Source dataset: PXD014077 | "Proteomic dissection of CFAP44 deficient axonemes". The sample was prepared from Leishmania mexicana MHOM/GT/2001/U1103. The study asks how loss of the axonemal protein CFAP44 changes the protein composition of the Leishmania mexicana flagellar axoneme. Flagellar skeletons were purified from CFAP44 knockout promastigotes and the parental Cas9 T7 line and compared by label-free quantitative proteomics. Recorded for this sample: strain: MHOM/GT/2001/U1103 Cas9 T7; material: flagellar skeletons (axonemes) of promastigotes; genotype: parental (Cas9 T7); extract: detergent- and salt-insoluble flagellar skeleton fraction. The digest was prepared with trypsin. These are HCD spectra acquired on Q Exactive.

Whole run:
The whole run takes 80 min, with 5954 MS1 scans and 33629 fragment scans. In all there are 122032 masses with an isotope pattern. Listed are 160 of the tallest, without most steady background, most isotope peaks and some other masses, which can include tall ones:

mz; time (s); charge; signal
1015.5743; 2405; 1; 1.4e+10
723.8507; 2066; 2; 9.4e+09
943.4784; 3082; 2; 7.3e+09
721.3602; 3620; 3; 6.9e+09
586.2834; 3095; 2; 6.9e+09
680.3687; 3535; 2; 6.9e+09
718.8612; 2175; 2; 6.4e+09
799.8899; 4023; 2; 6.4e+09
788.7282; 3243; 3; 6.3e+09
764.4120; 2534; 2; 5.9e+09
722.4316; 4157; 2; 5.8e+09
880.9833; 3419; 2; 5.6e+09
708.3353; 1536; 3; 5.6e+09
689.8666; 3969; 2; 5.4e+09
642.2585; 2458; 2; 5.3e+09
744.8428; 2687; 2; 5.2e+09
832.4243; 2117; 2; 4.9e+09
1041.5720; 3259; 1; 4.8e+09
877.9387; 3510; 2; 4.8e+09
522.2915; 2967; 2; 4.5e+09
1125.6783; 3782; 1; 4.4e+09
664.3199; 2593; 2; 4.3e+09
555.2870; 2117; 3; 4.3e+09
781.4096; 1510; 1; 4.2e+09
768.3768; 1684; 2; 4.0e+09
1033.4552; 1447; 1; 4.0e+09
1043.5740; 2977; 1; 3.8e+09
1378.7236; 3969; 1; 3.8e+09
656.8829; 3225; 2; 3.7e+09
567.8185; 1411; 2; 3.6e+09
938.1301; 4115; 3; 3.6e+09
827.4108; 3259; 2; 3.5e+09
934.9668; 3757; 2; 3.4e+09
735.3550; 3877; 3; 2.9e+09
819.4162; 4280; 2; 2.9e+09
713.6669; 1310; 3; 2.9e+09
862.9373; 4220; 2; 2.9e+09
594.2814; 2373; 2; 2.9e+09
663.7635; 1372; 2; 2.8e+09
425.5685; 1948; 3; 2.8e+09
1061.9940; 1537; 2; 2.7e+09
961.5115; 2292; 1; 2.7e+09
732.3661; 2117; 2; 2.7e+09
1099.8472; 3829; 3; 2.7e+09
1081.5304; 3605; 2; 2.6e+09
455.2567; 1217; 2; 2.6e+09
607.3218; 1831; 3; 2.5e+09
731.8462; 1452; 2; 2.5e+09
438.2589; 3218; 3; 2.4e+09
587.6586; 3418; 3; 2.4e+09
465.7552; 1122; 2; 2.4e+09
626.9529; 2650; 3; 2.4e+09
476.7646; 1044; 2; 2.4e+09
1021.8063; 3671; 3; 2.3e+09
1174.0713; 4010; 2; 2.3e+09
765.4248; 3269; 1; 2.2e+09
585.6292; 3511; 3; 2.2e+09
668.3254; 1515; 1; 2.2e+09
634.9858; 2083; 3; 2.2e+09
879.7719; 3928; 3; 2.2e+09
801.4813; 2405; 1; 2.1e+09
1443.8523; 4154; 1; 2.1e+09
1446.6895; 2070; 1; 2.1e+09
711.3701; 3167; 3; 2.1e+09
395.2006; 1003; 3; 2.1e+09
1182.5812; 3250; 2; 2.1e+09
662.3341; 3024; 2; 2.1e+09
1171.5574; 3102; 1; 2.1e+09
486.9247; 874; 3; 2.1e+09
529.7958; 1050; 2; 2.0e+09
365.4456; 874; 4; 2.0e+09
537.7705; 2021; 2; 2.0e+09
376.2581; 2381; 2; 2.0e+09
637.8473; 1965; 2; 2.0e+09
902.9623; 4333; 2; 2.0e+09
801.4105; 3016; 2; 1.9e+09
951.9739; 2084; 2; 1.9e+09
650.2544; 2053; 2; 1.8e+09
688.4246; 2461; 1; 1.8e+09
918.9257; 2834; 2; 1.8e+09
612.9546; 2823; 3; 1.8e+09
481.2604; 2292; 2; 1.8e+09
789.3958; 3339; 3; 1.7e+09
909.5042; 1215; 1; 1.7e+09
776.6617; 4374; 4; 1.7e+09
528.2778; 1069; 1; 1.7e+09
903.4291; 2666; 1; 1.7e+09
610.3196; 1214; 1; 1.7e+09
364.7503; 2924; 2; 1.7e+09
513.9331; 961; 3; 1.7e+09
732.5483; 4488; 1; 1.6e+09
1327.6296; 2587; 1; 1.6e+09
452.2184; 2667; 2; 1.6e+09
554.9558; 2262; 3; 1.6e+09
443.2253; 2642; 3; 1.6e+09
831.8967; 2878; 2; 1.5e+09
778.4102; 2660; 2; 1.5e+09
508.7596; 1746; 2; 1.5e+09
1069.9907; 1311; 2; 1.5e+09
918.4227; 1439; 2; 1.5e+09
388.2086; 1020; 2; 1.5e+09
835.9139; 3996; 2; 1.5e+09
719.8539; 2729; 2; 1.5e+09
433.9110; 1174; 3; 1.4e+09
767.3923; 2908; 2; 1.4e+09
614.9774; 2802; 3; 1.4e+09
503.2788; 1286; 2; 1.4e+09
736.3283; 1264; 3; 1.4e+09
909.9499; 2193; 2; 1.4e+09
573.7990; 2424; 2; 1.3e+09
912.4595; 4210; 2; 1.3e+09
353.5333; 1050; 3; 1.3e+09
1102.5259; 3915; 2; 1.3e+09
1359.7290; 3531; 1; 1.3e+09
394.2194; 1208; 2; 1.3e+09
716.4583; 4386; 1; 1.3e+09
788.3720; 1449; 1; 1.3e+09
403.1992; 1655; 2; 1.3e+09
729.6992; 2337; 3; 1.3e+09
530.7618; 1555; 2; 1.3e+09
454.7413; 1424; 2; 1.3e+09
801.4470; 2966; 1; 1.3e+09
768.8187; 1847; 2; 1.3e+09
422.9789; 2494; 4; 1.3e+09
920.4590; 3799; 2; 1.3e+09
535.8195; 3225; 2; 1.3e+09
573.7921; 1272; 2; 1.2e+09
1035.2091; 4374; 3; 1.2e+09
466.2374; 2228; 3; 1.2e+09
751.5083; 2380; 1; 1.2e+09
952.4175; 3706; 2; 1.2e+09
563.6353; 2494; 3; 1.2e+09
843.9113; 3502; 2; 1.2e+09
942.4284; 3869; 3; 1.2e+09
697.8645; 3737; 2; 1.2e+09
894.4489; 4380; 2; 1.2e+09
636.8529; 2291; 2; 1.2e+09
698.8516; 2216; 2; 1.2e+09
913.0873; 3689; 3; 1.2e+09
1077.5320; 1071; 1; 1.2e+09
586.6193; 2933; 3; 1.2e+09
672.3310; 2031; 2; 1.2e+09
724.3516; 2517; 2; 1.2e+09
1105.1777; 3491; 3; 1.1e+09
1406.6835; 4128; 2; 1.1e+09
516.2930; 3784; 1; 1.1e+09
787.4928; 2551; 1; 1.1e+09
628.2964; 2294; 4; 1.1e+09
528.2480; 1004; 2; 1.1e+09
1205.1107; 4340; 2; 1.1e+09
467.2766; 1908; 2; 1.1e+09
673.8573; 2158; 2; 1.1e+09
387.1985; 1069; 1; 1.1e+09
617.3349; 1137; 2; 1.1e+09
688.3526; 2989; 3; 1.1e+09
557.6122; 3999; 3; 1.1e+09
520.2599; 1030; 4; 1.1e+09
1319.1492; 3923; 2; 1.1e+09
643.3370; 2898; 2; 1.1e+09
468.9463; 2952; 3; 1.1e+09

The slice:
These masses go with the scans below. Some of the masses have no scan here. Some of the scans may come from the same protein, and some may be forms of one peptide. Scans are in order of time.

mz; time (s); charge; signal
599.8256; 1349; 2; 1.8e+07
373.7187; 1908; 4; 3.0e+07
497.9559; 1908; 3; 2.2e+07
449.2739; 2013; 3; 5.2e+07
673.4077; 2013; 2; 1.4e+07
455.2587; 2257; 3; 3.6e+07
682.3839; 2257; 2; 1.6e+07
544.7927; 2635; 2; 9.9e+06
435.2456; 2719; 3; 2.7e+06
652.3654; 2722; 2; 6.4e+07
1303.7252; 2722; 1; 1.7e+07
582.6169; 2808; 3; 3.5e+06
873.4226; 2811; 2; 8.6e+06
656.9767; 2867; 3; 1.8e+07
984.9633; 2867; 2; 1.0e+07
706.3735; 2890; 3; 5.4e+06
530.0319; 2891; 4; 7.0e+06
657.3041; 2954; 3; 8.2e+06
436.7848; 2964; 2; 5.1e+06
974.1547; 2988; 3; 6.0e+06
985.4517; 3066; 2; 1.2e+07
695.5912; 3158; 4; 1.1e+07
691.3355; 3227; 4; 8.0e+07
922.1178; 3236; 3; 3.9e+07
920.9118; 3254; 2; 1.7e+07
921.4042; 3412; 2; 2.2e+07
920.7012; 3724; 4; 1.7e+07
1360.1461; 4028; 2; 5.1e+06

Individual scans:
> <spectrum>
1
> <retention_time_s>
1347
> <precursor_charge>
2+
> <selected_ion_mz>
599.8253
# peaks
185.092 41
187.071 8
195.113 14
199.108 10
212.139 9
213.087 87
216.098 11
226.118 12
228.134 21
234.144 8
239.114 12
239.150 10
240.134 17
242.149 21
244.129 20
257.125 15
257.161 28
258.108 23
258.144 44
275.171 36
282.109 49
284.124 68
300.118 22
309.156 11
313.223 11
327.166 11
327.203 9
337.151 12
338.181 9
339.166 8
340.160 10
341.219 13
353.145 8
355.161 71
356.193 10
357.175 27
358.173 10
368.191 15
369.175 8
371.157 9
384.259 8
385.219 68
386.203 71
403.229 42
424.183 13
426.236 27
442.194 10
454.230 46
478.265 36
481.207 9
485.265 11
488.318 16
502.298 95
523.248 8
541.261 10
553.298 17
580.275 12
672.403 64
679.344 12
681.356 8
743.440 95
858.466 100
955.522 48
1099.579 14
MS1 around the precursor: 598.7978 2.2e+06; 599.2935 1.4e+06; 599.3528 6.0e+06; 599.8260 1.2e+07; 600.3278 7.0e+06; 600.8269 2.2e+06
Proposed sequence: VGSPDAAVVQQK (very strong)
From: Tetratricopeptide repeat protein (LMXM_21_0530, E9AV20)
Matched peaks:
ion	m/z
int(SP)	185.092
int(DA)	187.071
int(PD)	213.087
b3-H2O	226.118
int(VQ)	228.134
int(AAV)	242.149
b3	244.129
int(QQ)	257.125
y2-H2O	257.161
int(DAA)	258.108
y2-NH3	258.144
y2	275.171
int(SPD-H2O)	282.109
int(PDA)	284.124
int(SPD)	300.118
int(VVQ)	327.203
int(AAVV)	341.219
int(PDAA)	355.161
int(VQQ)	356.193
int(DAAV)	357.175
int(SPDA)	371.157
y3-H2O	385.219
y3-NH3	386.203
y3	403.229
int(PDAAV)	454.230
y9²⁺	478.265
y4	502.298
int(PDAAVV)	553.298
b7-H2O	580.275
y6	672.403
b8-H2O	679.344
y7	743.440
y8	858.466
y9	955.522
y11	1099.579

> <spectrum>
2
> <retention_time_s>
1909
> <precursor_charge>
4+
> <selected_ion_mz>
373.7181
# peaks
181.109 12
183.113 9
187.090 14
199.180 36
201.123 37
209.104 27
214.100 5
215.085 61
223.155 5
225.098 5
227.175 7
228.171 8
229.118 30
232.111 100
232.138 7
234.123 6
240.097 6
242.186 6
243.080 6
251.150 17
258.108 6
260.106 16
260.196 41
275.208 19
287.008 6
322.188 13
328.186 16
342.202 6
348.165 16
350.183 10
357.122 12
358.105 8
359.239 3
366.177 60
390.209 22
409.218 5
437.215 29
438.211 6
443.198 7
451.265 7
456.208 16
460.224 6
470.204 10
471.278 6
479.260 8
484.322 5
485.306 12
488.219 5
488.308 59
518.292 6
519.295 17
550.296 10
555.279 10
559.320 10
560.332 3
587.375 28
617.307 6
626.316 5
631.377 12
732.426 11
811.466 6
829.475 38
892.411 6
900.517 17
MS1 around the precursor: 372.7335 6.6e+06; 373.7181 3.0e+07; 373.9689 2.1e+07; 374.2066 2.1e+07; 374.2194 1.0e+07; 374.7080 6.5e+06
Proposed sequence: IIDLHAPTEQVKK (very strong)
From: Small ribosomal subunit protein uS10 (LMXM_28_1010, E9AZR7)
Matched peaks:
ion	m/z
a2	199.180
b2	227.175
y2	275.208
b3	342.202
y4-H2O	484.322
y4-NH3	485.306
y9²⁺	519.295
y5	631.377
y6	732.426
y7-H2O	811.466
y7	829.475
y8	900.517

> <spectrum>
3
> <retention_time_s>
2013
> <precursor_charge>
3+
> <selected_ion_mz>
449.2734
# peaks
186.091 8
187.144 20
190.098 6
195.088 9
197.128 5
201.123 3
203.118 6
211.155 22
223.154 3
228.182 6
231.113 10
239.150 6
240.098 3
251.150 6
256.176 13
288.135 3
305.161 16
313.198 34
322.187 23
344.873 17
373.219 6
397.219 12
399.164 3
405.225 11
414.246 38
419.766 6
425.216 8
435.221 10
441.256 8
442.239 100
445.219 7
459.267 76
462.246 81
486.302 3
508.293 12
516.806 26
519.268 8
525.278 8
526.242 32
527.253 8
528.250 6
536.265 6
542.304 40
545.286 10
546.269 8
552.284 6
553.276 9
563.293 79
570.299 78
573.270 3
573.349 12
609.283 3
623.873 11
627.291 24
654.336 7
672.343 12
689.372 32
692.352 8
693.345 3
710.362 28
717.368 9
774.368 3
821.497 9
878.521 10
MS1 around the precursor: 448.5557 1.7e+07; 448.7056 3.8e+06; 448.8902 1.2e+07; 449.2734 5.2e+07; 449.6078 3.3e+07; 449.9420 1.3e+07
Proposed sequence: VTIHGPVRLPTR (strong)
From: Small ribosomal subunit protein uS10 (LMXM_28_1010, E9AZR7)
Matched peaks:
ion	m/z
b2	201.123
y9³⁺	344.873
y3	373.219
y7²⁺	419.766
y4	486.302
y9²⁺	516.806
y10²⁺	573.349
y11²⁺	623.873
y7-NH3	821.497
y8-NH3	878.521
Further peaks fit a co-eluting peptide: RVGEQFTGM[Oxidation]FR/3 at m/z 448.56, with b2 256.176, b3 313.198, y2 322.187, b4 442.239, y4 526.242, b5 570.299, y5 627.291, b6 717.368

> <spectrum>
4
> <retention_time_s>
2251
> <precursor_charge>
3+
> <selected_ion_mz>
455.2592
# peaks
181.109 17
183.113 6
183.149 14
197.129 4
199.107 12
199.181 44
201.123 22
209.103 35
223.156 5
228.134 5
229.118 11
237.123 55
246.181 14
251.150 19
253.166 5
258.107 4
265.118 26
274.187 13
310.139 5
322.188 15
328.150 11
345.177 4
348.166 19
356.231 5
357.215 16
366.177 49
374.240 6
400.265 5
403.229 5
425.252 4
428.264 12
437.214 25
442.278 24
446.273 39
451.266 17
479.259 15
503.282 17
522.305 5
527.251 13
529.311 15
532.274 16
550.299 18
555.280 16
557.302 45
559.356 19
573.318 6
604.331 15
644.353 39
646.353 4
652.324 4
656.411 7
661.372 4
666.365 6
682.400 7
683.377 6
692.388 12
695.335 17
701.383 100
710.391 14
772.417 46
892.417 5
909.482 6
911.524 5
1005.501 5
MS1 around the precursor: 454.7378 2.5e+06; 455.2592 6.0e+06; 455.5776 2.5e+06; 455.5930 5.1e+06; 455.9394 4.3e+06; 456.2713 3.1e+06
Against scan 2, the neutral mass is about 128.09 Da lighter. Moved by the same mass: scan 2's y5 to 503.282 (y4 here), y6 to 604.331 (y5 here), y7 to 701.383 (y6 here), y8 to 772.417 (y7 here).
Proposed sequence: IIDLHAPTEQVK (very strong)
From: Small ribosomal subunit protein uS10 (LMXM_28_1010, E9AZR7)
Matched peaks:
ion	m/z
a2	199.181
y2	246.181
int(PTE-H2O)	310.139
int(LHA)	322.188
int(PTE)	328.150
y3-H2O	356.231
y3-NH3	357.215
int(DLH)	366.177
y3	374.240
int(DLHA)	437.214
int(IDLH)	479.259
y4	503.282
int(PTEQV)	555.280
y5	604.331
y6-H2O	683.377
y6	701.383
y7	772.417
y8	909.482
Further peaks fit a co-eluting peptide: RISAEIYEEVR/3 at m/z 455.58, with y2 274.187, y3 403.229, b4 428.264, y4 532.274, b5 557.302, y5 695.335

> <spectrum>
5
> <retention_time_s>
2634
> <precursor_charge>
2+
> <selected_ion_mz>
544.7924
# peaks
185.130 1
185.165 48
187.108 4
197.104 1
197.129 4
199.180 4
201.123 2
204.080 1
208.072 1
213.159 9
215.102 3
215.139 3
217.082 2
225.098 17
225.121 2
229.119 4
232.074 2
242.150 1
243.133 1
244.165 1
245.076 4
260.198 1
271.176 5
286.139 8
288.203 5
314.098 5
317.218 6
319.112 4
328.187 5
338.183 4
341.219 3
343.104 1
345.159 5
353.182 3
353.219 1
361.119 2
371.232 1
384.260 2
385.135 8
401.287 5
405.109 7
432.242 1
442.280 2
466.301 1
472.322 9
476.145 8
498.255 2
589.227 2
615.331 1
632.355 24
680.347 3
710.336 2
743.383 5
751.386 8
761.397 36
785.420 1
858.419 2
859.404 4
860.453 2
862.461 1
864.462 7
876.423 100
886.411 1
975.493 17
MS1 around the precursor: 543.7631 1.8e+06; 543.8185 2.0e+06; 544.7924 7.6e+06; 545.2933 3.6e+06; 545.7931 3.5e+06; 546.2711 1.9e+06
Proposed sequence: LVDEC[Carbamidomethyl]ALLR (very strong)
From: Tetratricopeptide repeat protein (LMXM_21_0530, E9AV20)
Matched peaks:
ion	m/z
int(AL)	185.130
a2	185.165
int(VD-CO)	187.108
int(C[Carbamidomethyl]A-CO)	204.080
b2	213.159
int(VD)	215.102
int(DE-CO)	217.082
int(C[Carbamidomethyl]A)	232.074
int(DE)	245.076
y2-NH3	271.176
y2	288.203
b3	328.187
int(EC[Carbamidomethyl]A-H2O)	343.104
int(C[Carbamidomethyl]AL)	345.159
int(EC[Carbamidomethyl]A)	361.119
y3-NH3	384.260
y3	401.287
int(DEC[Carbamidomethyl])	405.109
y4	472.322
int(DEC[Carbamidomethyl]A)	476.145
y5-NH3	615.331
y5	632.355
y6-H2O	743.383
y6	761.397
y7-H2O	858.419
y7-NH3	859.404
y7	876.423
y8	975.493

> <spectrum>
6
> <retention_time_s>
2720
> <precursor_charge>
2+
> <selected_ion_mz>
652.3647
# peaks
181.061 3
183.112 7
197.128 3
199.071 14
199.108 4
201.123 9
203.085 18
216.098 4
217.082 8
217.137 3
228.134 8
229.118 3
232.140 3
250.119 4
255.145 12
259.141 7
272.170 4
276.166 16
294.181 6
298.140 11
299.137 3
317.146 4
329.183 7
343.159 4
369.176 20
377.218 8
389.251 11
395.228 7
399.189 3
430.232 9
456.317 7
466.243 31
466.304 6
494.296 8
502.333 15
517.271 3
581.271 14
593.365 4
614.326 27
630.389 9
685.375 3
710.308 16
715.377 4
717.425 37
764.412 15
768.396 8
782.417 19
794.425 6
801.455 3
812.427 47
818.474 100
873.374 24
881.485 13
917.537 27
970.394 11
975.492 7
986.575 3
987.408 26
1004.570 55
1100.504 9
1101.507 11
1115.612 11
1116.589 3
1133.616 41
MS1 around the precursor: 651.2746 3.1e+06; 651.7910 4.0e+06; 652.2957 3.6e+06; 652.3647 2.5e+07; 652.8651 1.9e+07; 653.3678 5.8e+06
Proposed sequence: AVESVTSQLLTR (very strong)
From: Small ribosomal subunit protein uS10 (LMXM_28_1010, E9AZR7)
Matched peaks:
ion	m/z
int(VT-H2O)	183.112
int(ES-H2O)	199.071
int(VT)	201.123
int(SQ)	216.098
int(ES)	217.082
int(VE)	229.118
y2-NH3	259.141
y2	276.166
int(TSQ-H2O)	299.137
int(TSQ)	317.146
int(SQL)	329.183
b4-H2O	369.176
y3	389.251
int(TSQL)	430.232
y4	502.333
y5	630.389
y6	717.425
y7	818.474
y8	917.537
y9	1004.570
y10-H2O	1115.612
y10-NH3	1116.589
y10	1133.616
Further peaks fit a co-eluting peptide: AMINYEDSFGR/2 at m/z 651.79, with b2 203.085, y2 232.140, y4 466.243, y5 581.271, y6 710.308, y7 873.374, y9 1100.504

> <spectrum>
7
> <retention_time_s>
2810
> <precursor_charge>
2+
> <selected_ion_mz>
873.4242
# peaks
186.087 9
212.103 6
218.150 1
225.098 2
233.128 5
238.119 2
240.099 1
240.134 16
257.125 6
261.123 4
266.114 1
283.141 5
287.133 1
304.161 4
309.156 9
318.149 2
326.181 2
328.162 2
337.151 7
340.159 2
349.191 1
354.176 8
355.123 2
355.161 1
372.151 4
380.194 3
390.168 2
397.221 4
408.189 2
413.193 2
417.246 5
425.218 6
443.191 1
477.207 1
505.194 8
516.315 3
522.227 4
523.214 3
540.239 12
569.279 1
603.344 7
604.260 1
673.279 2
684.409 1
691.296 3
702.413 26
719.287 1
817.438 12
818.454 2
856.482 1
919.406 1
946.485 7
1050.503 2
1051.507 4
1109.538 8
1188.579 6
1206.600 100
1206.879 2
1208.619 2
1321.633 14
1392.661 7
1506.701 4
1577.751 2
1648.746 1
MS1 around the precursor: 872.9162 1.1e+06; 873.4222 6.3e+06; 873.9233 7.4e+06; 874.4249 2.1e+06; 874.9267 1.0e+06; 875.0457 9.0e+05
Proposed sequence: PAANADPYEDVSVIER (very strong)
From: TOG domain-containing protein (LMXM_32_1620, E9B3Z9)
Matched peaks:
ion	m/z
int(AN)	186.087
int(PY-CO)	233.128
b3	240.134
int(AAN)	257.125
int(PY)	261.123
y2-NH3	287.133
y2	304.161
a4	326.181
int(AANA)	328.162
b4-NH3	337.151
b4	354.176
int(ANAD)	372.151
int(PYE)	390.168
a5	397.221
b5-NH3	408.189
y3	417.246
b5	425.218
int(DPYE)	505.194
y4	516.315
b6-H2O	522.227
b6-NH3	523.214
b6	540.239
y5	603.344
int(PYEDV)	604.260
y6-H2O	684.409
int(PYEDVS)	691.296
y6	702.413
y7	817.438
y8	946.485
y9	1109.538
y10-H2O	1188.579
y10	1206.600
y11	1321.633
y12	1392.661
y13	1506.701
y14	1577.751

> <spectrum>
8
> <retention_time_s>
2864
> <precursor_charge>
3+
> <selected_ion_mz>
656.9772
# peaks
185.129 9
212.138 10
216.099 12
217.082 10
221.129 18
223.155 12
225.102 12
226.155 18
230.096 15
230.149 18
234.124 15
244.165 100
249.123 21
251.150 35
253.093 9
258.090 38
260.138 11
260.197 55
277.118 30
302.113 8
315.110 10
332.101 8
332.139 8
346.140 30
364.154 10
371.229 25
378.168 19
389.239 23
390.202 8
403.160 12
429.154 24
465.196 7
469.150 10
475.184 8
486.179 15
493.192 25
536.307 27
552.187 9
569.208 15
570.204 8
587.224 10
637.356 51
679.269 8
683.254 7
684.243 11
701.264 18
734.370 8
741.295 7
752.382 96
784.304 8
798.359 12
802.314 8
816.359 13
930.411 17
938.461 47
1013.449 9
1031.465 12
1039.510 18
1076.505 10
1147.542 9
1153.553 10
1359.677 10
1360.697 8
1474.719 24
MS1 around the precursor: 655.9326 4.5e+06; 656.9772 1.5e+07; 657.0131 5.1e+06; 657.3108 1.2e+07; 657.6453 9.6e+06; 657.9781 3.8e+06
Proposed sequence: KTPC[Carbamidomethyl]GNGTNTWDTFELK (very strong)
From: Small ribosomal subunit protein uS10 (LMXM_28_1010, E9AZR7)
Matched peaks:
ion	m/z
b2-H2O	212.138
b2	230.149
y2	260.197
int(PC[Carbamidomethyl]G)	315.110
int(C[Carbamidomethyl]GN)	332.101
y3-H2O	371.229
int(TFE)	378.168
y3	389.239
int(FEL)	390.202
int(TWD)	403.160
int(PC[Carbamidomethyl]GN)	429.154
int(PC[Carbamidomethyl]GNG)	486.179
int(DTFE)	493.192
y4	536.307
int(PC[Carbamidomethyl]GNGT)	587.224
y5	637.356
y6-H2O	734.370
y6	752.382
b8-H2O	798.359
b8	816.359
b9	930.411
y7	938.461
b10-H2O	1013.449
b10	1031.465
y8	1039.510
y9	1153.553

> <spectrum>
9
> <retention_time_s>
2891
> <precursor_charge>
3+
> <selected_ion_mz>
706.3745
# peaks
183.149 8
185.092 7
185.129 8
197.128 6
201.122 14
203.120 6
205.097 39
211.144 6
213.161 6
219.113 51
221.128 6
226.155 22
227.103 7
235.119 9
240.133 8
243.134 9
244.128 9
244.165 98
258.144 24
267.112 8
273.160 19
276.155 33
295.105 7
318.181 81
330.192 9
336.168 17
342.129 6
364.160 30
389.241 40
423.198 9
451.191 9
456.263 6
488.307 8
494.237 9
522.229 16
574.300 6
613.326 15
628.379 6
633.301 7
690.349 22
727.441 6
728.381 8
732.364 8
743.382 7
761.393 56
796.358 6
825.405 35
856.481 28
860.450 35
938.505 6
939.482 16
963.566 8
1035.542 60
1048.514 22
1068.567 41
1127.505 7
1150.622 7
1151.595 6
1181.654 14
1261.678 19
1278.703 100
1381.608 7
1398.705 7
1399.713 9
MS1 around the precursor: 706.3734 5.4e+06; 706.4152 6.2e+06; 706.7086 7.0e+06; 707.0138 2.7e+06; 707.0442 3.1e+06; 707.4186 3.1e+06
Proposed sequence: GFIASPEHPLPDEVLRDPK (very strong)
From: TOG domain-containing protein (LMXM_32_1620, E9B3Z9)
Matched peaks:
ion	m/z
b2	205.097
y2-H2O	226.155
y2	244.165
b3	318.181
int(PDE)	342.129
int(PEH)	364.160
int(SPEH)	451.191
int(PEHPL)	574.300
y5	628.379
y6	727.441
y7	856.481
y9	1068.567
y10	1181.654
y11-NH3	1261.678
y11	1278.703

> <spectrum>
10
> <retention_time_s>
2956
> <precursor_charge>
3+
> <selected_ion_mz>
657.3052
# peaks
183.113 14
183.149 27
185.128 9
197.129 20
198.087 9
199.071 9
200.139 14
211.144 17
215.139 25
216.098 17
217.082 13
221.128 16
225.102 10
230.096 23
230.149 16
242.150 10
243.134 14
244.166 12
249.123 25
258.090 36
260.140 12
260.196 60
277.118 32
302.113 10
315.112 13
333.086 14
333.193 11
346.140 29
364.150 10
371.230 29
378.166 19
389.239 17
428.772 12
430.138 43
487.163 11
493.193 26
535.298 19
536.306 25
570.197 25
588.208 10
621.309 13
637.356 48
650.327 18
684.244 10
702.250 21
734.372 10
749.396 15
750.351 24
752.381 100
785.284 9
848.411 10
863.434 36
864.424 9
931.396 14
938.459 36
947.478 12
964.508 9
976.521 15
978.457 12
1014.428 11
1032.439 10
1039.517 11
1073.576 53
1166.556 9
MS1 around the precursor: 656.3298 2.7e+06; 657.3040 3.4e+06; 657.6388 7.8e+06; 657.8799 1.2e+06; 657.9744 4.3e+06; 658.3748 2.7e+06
Relative to scan 8, this peptide measures about 0.98 Da heavier. Recurring here: scan 8's b2, y2, y3, y4, y5, y6 and y7. Shifted by that mass: that scan's b9 to 931.396, b10 to 1032.439.
Proposed sequence: KTPC[Carbamidomethyl]GN[Deamidated]GTNTWDTFELK (moderate); or KTPC[Carbamidomethyl]GNGTN[Deamidated]TWDTFELK (very weak)
From: Small ribosomal subunit protein uS10 (LMXM_28_1010, E9AZR7)
Matched peaks (best match):
ion	m/z
b2	230.149
y2	260.196
int(PC[Carbamidomethyl]G)	315.112
int(C[Carbamidomethyl]GN[Deamidated])	333.086
int(DTF-H2O)	346.140
int(DTF)	364.150
y3-H2O	371.230
int(TFE)	378.166
y3	389.239
int(PC[Carbamidomethyl]GN[Deamidated])	430.138
int(PC[Carbamidomethyl]GN[Deamidated]G)	487.163
int(DTFE)	493.193
y4	536.306
int(PC[Carbamidomethyl]GN[Deamidated]GT)	588.208
y5	637.356
y6-H2O	734.372
y6	752.381
b9	931.396
y7	938.459
b10-H2O	1014.428
b10	1032.439

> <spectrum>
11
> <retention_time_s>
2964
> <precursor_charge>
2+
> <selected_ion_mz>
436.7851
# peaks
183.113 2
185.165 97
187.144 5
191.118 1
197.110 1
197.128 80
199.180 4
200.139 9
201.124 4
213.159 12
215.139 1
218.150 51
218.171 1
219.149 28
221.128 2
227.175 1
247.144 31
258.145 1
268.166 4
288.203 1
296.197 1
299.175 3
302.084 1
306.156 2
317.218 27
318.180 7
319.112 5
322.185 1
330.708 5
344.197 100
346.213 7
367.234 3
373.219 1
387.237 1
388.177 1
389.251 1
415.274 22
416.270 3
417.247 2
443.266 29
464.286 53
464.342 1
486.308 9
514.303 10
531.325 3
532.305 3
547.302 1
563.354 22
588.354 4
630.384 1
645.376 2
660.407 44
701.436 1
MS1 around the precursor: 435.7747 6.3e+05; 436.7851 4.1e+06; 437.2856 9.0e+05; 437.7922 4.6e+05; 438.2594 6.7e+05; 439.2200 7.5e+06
Proposed sequence: VIPVFVAK (very strong)
From: TOG domain-containing protein (LMXM_32_1620, E9B3Z9)
Matched peaks:
ion	m/z
a2	185.165
int(PV)	197.128
y2-H2O	200.139
y2-NH3	201.124
b2	213.159
y2	218.150
int(VF-CO)	219.149
int(VF)	247.144
y3	317.218
int(FVA)	318.180
y6²⁺	330.708
int(PVF)	344.197
int(VFV)	346.213
int(VFVA)	417.247
int(PVFV)	443.266
y4	464.286
int(PVFVA)	514.303
y5	563.354
y6	660.407

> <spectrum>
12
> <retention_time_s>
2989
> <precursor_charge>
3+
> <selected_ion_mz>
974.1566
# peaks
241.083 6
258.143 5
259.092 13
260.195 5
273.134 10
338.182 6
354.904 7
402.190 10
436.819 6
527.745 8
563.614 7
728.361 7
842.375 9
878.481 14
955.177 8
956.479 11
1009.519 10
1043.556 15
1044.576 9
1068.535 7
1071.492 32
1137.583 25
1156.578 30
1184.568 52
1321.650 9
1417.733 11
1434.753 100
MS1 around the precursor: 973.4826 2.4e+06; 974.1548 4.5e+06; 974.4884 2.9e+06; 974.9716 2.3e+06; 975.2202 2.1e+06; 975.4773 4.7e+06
Proposed sequence: MNRPLDDAASLHYPSIQMAQTGAFKR picked at isotope +2 (strong)
From: MORN repeat-containing protein (LMXM_03_0970, E9AJY1)
Matched peaks:
ion	m/z
int(SLH)	338.182
b3	402.190
b10-NH3²⁺	527.745
b7	842.375
y8	878.481
y9	1009.519
b10	1071.492
y10	1137.583
a11	1156.578
b11	1184.568
b12	1321.650
y13-NH3	1417.733
y13	1434.753

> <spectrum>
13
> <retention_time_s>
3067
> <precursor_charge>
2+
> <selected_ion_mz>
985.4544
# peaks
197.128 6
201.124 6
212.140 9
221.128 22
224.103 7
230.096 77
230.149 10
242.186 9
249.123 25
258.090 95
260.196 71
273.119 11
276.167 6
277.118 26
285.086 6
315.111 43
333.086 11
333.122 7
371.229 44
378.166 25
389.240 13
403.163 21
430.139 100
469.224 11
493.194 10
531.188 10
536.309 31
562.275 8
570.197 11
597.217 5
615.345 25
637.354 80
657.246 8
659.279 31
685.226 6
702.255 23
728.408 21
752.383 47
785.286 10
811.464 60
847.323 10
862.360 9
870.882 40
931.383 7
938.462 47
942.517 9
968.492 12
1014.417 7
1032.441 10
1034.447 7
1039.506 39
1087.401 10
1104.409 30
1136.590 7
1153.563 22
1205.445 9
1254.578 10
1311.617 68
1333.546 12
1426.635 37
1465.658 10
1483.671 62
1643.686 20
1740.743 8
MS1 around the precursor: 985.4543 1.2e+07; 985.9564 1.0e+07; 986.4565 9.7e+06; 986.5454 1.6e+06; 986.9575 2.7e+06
Against scan 8, this peptide measures about 0.98 Da heavier. Shared peaks include that scan's y2, y3, y4, y5, y6, y7, y8 and y9. Shifted by that mass: scan 8's b9 to 931.383, b10 to 1032.441.
Proposed sequence: KTPC[Carbamidomethyl]GN[Deamidated]GTNTWDTFELK (very strong)
From: Small ribosomal subunit protein uS10 (LMXM_28_1010, E9AZR7)
Matched peaks:
ion	m/z
b2-H2O	212.140
int(TF-CO)	221.128
int(PC[Carbamidomethyl]-CO)	230.096
b2	230.149
y2-H2O	242.186
int(TF)	249.123
int(PC[Carbamidomethyl])	258.090
y2	260.196
int(GTN)	273.119
int(FE)	277.118
int(PC[Carbamidomethyl]G)	315.111
int(C[Carbamidomethyl]GN[Deamidated])	333.086
y3-H2O	371.229
int(TFE)	378.166
y3	389.240
int(TWD)	403.163
int(PC[Carbamidomethyl]GN[Deamidated])	430.139
b4-H2O	469.224
int(DTFE)	493.194
y4	536.309
y5	637.354
b6	659.279
y6	752.383
y15-NH3²⁺	862.360
y15²⁺	870.882
b9	931.383
y7	938.462
b10-H2O	1014.417
b10	1032.441
y8	1039.506
y9	1153.563
y10	1254.578
y11	1311.617
b12	1333.546
y12	1426.635
y13-H2O	1465.658
y13	1483.671
y14	1643.686
y15	1740.743

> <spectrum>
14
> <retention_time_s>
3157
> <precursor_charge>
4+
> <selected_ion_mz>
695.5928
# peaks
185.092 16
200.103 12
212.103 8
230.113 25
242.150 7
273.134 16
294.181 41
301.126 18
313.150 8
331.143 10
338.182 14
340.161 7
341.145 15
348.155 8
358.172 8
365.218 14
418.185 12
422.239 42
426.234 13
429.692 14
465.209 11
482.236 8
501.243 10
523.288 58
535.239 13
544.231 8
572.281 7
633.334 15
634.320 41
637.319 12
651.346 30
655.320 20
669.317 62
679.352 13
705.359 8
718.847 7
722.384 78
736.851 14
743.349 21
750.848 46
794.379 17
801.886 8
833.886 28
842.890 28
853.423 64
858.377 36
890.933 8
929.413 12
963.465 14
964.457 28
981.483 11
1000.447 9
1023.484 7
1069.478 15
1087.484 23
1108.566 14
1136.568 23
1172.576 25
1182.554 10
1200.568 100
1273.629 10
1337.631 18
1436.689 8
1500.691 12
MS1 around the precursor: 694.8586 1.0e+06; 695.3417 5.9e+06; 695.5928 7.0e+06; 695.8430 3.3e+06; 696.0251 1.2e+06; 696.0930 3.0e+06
Proposed sequence: M[Oxidation]NRPLDDAASLHYPSIQMAQTGAFK picked at isotope +1 (very strong)
From: MORN repeat-containing protein (LMXM_03_0970, E9AJY1)
Matched peaks:
ion	m/z
int(PS)	185.092
int(AQ)	200.103
int(QT-H2O)	212.103
int(QT)	230.113
int(IQ)	242.150
y2	294.181
int(QMA)	331.143
int(SLH)	338.182
int(YPS)	348.155
int(AQTG)	358.172
y3	365.218
b3	418.185
y4	422.239
int(PSIQ)	426.234
b7²⁺	429.692
b8²⁺	465.209
y9-H2O²⁺	482.236
int(SLHY)	501.243
y5	523.288
b10-H2O²⁺	535.239
y6-H2O	633.334
y6-NH3	634.320
y6	651.346
b12²⁺	669.317
b6-CH4SO	679.352
y7-NH3	705.359
y7	722.384
b6	743.349
b13²⁺	750.848
b7-CH4SO	794.379
b15-H2O²⁺	833.886
b15²⁺	842.890
y8	853.423
b7	858.377
b8	929.413
b17²⁺	963.465
y9-NH3	964.457
y9	981.483
b9	1000.447
b10-CH4SO	1023.484
b10-H2O	1069.478
b10	1087.484
b11-CH4SO	1136.568
y22-NH3²⁺	1172.576
b11-H2O	1182.554
b11	1200.568
b12-CH4SO	1273.629
b12	1337.631
b13-CH4SO	1436.689
b13	1500.691

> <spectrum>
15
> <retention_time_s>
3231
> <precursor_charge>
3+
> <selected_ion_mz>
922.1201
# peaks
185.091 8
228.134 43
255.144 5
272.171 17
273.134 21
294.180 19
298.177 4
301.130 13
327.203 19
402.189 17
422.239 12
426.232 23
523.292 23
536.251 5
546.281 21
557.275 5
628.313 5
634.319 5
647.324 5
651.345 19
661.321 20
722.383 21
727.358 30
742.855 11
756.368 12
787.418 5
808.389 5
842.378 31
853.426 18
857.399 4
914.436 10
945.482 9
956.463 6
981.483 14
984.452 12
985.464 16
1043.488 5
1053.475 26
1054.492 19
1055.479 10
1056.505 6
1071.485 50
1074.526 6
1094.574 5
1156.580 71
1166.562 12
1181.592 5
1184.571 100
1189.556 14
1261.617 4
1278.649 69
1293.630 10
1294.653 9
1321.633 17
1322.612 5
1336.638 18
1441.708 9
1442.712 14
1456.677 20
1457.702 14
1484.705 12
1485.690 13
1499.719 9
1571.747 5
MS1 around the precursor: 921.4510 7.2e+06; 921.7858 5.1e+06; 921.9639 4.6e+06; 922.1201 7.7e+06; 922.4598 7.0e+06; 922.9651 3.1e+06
Proposed sequence: MNRPLDDAASLHYPSIQMAQTGAFK picked at isotope +2 (very strong)
From: MORN repeat-containing protein (LMXM_03_0970, E9AJY1)
Matched peaks:
ion	m/z
int(PS)	185.091
int(HY-CO)	273.134
y2	294.180
int(PSI)	298.177
int(HY)	301.130
b3	402.189
y4	422.239
int(PSIQ)	426.232
y5	523.292
b10²⁺	536.251
int(PSIQM)	557.275
int(PSIQMA)	628.313
y6-NH3	634.319
y6	651.345
b12²⁺	661.321
y7	722.383
b6	727.358
b13²⁺	742.855
b7	842.378
y8	853.426
a9	956.463
y9	981.483
b9	984.452
b9 13C	985.464
a10	1043.488
b10-H2O	1053.475
b19²⁺	1056.505
b10	1071.485
y10	1094.574
a11	1156.580
b11-H2O	1166.562
y11	1181.592
b11	1184.571
y12-NH3	1261.617
y12	1278.649
a12	1293.630
b12	1321.633
y13	1441.708
y13 13C	1442.712
b13	1484.705

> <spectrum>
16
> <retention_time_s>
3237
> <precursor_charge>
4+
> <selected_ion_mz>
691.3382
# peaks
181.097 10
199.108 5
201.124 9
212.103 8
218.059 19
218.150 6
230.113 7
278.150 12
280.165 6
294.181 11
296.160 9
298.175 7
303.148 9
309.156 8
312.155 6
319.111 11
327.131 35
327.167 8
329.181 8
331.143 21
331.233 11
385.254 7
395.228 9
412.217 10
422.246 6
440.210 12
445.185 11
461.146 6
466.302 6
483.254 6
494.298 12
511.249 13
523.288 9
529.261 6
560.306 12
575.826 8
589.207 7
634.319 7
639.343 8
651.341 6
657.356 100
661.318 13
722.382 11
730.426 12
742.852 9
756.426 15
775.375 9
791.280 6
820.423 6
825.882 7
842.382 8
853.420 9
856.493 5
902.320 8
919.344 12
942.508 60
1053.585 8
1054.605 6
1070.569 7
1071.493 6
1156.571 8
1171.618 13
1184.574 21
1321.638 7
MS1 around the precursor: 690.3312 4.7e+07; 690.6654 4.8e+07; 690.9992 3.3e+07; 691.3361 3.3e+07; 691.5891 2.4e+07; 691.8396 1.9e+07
Proposed sequence: MNRPLDDAASLHYPSIQMAQTGAFK (strong)
From: MORN repeat-containing protein (LMXM_03_0970, E9AJY1)
Matched peaks:
ion	m/z
y2	294.181
y4	422.246
y5	523.288
y6-NH3	634.319
y6	651.341
b12²⁺	661.318
y7	722.382
b13²⁺	742.852
b15-H2O²⁺	825.882
b7	842.382
y8	853.420
b10	1071.493
a11	1156.571
b11	1184.574
b12	1321.638
Further peaks fit a co-eluting peptide: LPTQPDTMLPLR/2 at m/z 691.38, with y3 385.254, y6 730.426, y8 942.508, y9 1070.569, y10 1171.618

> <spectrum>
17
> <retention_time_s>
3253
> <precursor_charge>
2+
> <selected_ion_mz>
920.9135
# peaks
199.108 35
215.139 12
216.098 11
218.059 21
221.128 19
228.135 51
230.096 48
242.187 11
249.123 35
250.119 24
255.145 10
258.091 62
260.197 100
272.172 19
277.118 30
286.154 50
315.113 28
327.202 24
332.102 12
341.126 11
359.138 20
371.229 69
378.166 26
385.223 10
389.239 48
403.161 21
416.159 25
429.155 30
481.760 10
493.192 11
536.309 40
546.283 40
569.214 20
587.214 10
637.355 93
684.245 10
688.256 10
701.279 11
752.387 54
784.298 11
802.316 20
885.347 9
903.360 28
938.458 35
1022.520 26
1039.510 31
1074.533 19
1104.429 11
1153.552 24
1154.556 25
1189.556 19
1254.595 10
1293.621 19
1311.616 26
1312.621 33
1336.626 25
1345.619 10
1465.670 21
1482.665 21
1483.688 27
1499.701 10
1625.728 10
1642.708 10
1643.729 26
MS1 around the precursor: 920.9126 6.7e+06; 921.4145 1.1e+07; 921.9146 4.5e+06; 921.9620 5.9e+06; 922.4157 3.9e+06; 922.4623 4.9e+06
Compared with scan 8, this peptide measures about 128.10 Da lighter. Shared peaks include scan 8's y2, y3, y4, y5, y6, y7, y8 and y9. Shifted by that mass: scan 8's b9 to 802.316 (b8 here), b10 to 903.360 (b9 here).
Proposed sequence: TPC[Carbamidomethyl]GNGTNTWDTFELK (very strong)
From: Small ribosomal subunit protein uS10 (LMXM_28_1010, E9AZR7)
Matched peaks:
ion	m/z
b2	199.108
int(TN)	216.098
int(C[Carbamidomethyl]G)	218.059
int(TF-CO)	221.128
int(PC[Carbamidomethyl]-CO)	230.096
y2-H2O	242.187
int(TF)	249.123
int(PC[Carbamidomethyl])	258.091
y2	260.197
int(FE)	277.118
int(PC[Carbamidomethyl]G)	315.113
int(C[Carbamidomethyl]GN)	332.102
b3-H2O	341.126
b3	359.138
y3-H2O	371.229
int(TFE)	378.166
y3	389.239
int(TWD)	403.161
b4	416.159
int(PC[Carbamidomethyl]GN)	429.155
int(DTFE)	493.192
y4	536.309
b6-H2O	569.214
y5	637.355
y6	752.387
b8-H2O	784.298
b8	802.316
b9-H2O	885.347
b9	903.360
y7	938.458
y8	1039.510
y9	1153.552
y9 13C	1154.556
y10	1254.595
y11-H2O	1293.621
y11	1311.616
y11 13C	1312.621
y13-NH3	1465.670
y13	1482.665
y14	1642.708

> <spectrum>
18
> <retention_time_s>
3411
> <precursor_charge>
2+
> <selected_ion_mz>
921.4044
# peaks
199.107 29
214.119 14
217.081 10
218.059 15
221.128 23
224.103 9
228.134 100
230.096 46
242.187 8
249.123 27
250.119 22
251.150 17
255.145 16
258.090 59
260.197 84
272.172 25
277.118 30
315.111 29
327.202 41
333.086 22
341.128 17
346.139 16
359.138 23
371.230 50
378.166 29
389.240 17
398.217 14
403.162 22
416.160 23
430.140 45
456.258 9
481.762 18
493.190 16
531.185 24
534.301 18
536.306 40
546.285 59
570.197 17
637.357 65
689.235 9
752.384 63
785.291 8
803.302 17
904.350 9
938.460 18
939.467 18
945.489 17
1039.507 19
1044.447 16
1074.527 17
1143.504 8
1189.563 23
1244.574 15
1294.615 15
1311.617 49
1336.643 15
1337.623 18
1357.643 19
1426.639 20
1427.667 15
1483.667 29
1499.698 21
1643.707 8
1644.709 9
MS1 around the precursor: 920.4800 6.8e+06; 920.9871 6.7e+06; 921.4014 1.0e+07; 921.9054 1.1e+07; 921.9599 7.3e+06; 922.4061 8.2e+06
Relative to scan 17, the neutral mass is about 0.98 Da heavier. The peaks in common include scan 17's y2, y3, y4, y5, y6, y7, y8 and y11. Moved by the same mass: that scan's b8 to 803.302, b9 to 904.350, y13 to 1483.667, y14 to 1643.707.
Proposed sequence: TPC[Carbamidomethyl]GN[Deamidated]GTNTWDTFELK (very strong)
From: Small ribosomal subunit protein uS10 (LMXM_28_1010, E9AZR7)
Matched peaks:
ion	m/z
b2	199.107
y2-H2O	242.187
y2	260.197
int(PC[Carbamidomethyl]G)	315.111
int(C[Carbamidomethyl]GN[Deamidated])	333.086
b3-H2O	341.128
b3	359.138
y3-H2O	371.230
int(TFE)	378.166
y3	389.240
int(TWD)	403.162
b4	416.160
int(PC[Carbamidomethyl]GN[Deamidated])	430.140
int(DTFE)	493.190
b5	531.185
y4	536.306
b6-H2O	570.197
y5	637.357
y6	752.384
b8-H2O	785.291
b8	803.302
b9	904.350
y7	938.460
y7 13C	939.467
y8	1039.507
y11-NH3	1294.615
y11	1311.617
y12	1426.639
y13	1483.667
y14	1643.707
y14 13C	1644.709

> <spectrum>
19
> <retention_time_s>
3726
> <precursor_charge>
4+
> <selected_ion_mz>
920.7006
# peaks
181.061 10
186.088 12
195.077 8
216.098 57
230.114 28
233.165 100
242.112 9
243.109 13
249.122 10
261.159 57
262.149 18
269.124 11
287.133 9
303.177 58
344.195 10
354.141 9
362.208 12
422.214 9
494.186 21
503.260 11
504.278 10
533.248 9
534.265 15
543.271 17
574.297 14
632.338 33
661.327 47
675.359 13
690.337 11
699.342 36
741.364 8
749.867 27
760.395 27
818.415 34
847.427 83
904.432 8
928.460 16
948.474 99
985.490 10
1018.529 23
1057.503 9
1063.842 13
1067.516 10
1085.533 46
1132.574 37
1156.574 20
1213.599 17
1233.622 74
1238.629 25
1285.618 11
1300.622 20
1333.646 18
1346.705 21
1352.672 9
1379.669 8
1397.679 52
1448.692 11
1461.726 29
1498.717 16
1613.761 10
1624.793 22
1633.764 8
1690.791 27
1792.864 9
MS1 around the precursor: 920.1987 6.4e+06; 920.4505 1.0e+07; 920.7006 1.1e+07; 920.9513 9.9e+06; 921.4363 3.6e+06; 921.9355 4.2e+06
Proposed sequence: LFTQGGQYEEALRTLDEIDTPSGAHTSVSAAEQR picked at isotope +2 (strong)
From: Tetratricopeptide repeat protein (LMXM_21_0530, E9AV20)
Matched peaks:
ion	m/z
int(QG)	186.088
int(SGA)	216.098
int(TQ)	230.114
a2	233.165
int(PSG)	242.112
int(QGG)	243.109
int(FT)	249.122
b2	261.159
int(TQG-H2O)	269.124
int(TQG)	287.133
y2	303.177
b3-H2O	344.195
b3	362.208
y4	503.260
y10-H2O²⁺	534.265
y10²⁺	543.271
y5	574.297
y6	661.327
y14-H2O²⁺	690.337
y14²⁺	699.342
y15²⁺	749.867
y7	760.395
y8	847.427
y9	948.474
y10-H2O	1067.516
y10	1085.533
y11	1156.574
y12	1213.599
y13	1300.622
y14-H2O	1379.669
y14	1397.679
y15	1498.717
y16	1613.761

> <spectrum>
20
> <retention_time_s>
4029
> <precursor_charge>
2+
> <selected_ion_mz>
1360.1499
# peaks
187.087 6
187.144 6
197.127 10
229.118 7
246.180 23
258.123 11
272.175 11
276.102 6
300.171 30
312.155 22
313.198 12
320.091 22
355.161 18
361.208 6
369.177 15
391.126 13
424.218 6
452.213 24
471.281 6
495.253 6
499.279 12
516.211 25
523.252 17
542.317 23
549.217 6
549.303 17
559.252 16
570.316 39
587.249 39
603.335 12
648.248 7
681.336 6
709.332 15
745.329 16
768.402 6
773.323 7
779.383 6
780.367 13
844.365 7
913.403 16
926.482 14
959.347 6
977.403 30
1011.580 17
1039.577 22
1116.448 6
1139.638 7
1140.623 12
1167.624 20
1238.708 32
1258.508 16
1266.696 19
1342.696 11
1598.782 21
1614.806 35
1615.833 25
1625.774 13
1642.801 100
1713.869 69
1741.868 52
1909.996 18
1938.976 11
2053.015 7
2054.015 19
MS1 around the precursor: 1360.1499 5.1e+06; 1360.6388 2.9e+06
Proposed sequence: RGVWAPTSALQVC[Carbamidomethyl]SEVPVDGM[Oxidation]AWAD picked at isotope +1 (strong)
From: MORN repeat-containing protein (LMXM_03_0970, E9AJY1)
Matched peaks:
ion	m/z
int(GM[Oxidation]A)	276.102
int(PVD)	312.155
b3	313.198
int(DGM[Oxidation])	320.091
int(PVDG)	369.177
int(DGM[Oxidation]A)	391.126
a4	471.281
b4	499.279
int(PVDGM[Oxidation])	516.211
a5	542.317
b5	570.316
int(PVDGM[Oxidation]A)	587.249
y6-H2O	648.248
y9-CH4SO	913.403
b9	926.482
y9	977.403
b10	1039.577
a11	1139.638
b11	1167.624
a12	1238.708
b12	1266.696
a15	1614.806
b15-NH3	1625.774
b15	1642.801
a16	1713.869
b16	1741.868
b19	2053.015
b19 13C	2054.015

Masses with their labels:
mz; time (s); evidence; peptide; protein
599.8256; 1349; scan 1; VGSPDAAVVQQK; Tetratricopeptide repeat protein (E9AV20)
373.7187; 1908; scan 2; IIDLHAPTEQVKK; Small ribosomal subunit protein uS10 (E9AZR7)
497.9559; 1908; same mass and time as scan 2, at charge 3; IIDLHAPTEQVKK; Small ribosomal subunit protein uS10 (E9AZR7)
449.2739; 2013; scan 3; VTIHGPVRLPTR; Small ribosomal subunit protein uS10 (E9AZR7)
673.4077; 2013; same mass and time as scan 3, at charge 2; VTIHGPVRLPTR; Small ribosomal subunit protein uS10 (E9AZR7)
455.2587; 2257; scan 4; IIDLHAPTEQVK; Small ribosomal subunit protein uS10 (E9AZR7)
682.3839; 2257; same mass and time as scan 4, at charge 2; IIDLHAPTEQVK; Small ribosomal subunit protein uS10 (E9AZR7)
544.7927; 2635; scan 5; LVDEC[Carbamidomethyl]ALLR; Tetratricopeptide repeat protein (E9AV20)
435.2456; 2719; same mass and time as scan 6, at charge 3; AVESVTSQLLTR; Small ribosomal subunit protein uS10 (E9AZR7)
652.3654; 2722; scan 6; AVESVTSQLLTR; Small ribosomal subunit protein uS10 (E9AZR7)
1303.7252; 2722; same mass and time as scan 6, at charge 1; AVESVTSQLLTR; Small ribosomal subunit protein uS10 (E9AZR7)
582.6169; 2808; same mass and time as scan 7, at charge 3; PAANADPYEDVSVIER; TOG domain-containing protein (E9B3Z9)
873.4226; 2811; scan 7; PAANADPYEDVSVIER; TOG domain-containing protein (E9B3Z9)
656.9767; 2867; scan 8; KTPC[Carbamidomethyl]GNGTNTWDTFELK; Small ribosomal subunit protein uS10 (E9AZR7)
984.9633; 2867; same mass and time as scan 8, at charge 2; KTPC[Carbamidomethyl]GNGTNTWDTFELK; Small ribosomal subunit protein uS10 (E9AZR7)
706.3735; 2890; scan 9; GFIASPEHPLPDEVLRDPK; TOG domain-containing protein (E9B3Z9)
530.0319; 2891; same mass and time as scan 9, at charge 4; GFIASPEHPLPDEVLRDPK; TOG domain-containing protein (E9B3Z9)
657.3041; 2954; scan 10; KTPC[Carbamidomethyl]GN[Deamidated]GTNTWDTFELK (site uncertain); Small ribosomal subunit protein uS10 (E9AZR7)
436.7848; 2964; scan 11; VIPVFVAK; TOG domain-containing protein (E9B3Z9)
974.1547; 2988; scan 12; MNRPLDDAASLHYPSIQMAQTGAFKR picked at isotope +2; MORN repeat-containing protein (E9AJY1)
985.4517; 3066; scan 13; KTPC[Carbamidomethyl]GN[Deamidated]GTNTWDTFELK; Small ribosomal subunit protein uS10 (E9AZR7)
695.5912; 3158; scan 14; M[Oxidation]NRPLDDAASLHYPSIQMAQTGAFK picked at isotope +1; MORN repeat-containing protein (E9AJY1)
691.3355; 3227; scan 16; MNRPLDDAASLHYPSIQMAQTGAFK; MORN repeat-containing protein (E9AJY1)
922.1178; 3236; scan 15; MNRPLDDAASLHYPSIQMAQTGAFK picked at isotope +2; MORN repeat-containing protein (E9AJY1)
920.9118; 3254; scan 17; TPC[Carbamidomethyl]GNGTNTWDTFELK; Small ribosomal subunit protein uS10 (E9AZR7)
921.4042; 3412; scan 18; TPC[Carbamidomethyl]GN[Deamidated]GTNTWDTFELK; Small ribosomal subunit protein uS10 (E9AZR7)
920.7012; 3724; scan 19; LFTQGGQYEEALRTLDEIDTPSGAHTSVSAAEQR picked at isotope +2; Tetratricopeptide repeat protein (E9AV20)
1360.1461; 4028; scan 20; RGVWAPTSALQVC[Carbamidomethyl]SEVPVDGM[Oxidation]AWAD picked at isotope +1; MORN repeat-containing protein (E9AJY1)

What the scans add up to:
- Scans 1, 5 and 19: 3 peptides of Tetratricopeptide repeat protein (LMXM_21_0530, E9AV20). These scans cover residues 726-737 and 835-877 of its 1151 residues.
- Scans 2, 3, 4, 6, 8, 10, 13, 17 and 18: 6 peptides of Small ribosomal subunit protein uS10 (LMXM_28_1010, E9AZR7). These scans cover residues 28-39, 45-56, 64-80 and 85-97 of its 116 residues.
- Scans 7, 9 and 11: 3 peptides of TOG domain-containing protein (LMXM_32_1620, E9B3Z9). These scans cover residues 445-460 and 544-570 of its 905 residues.
- Scans 12, 14, 15, 16 and 20: 3 peptides of MORN repeat-containing protein (LMXM_03_0970, E9AJY1). These scans cover residues 276-325 of its 325 residues.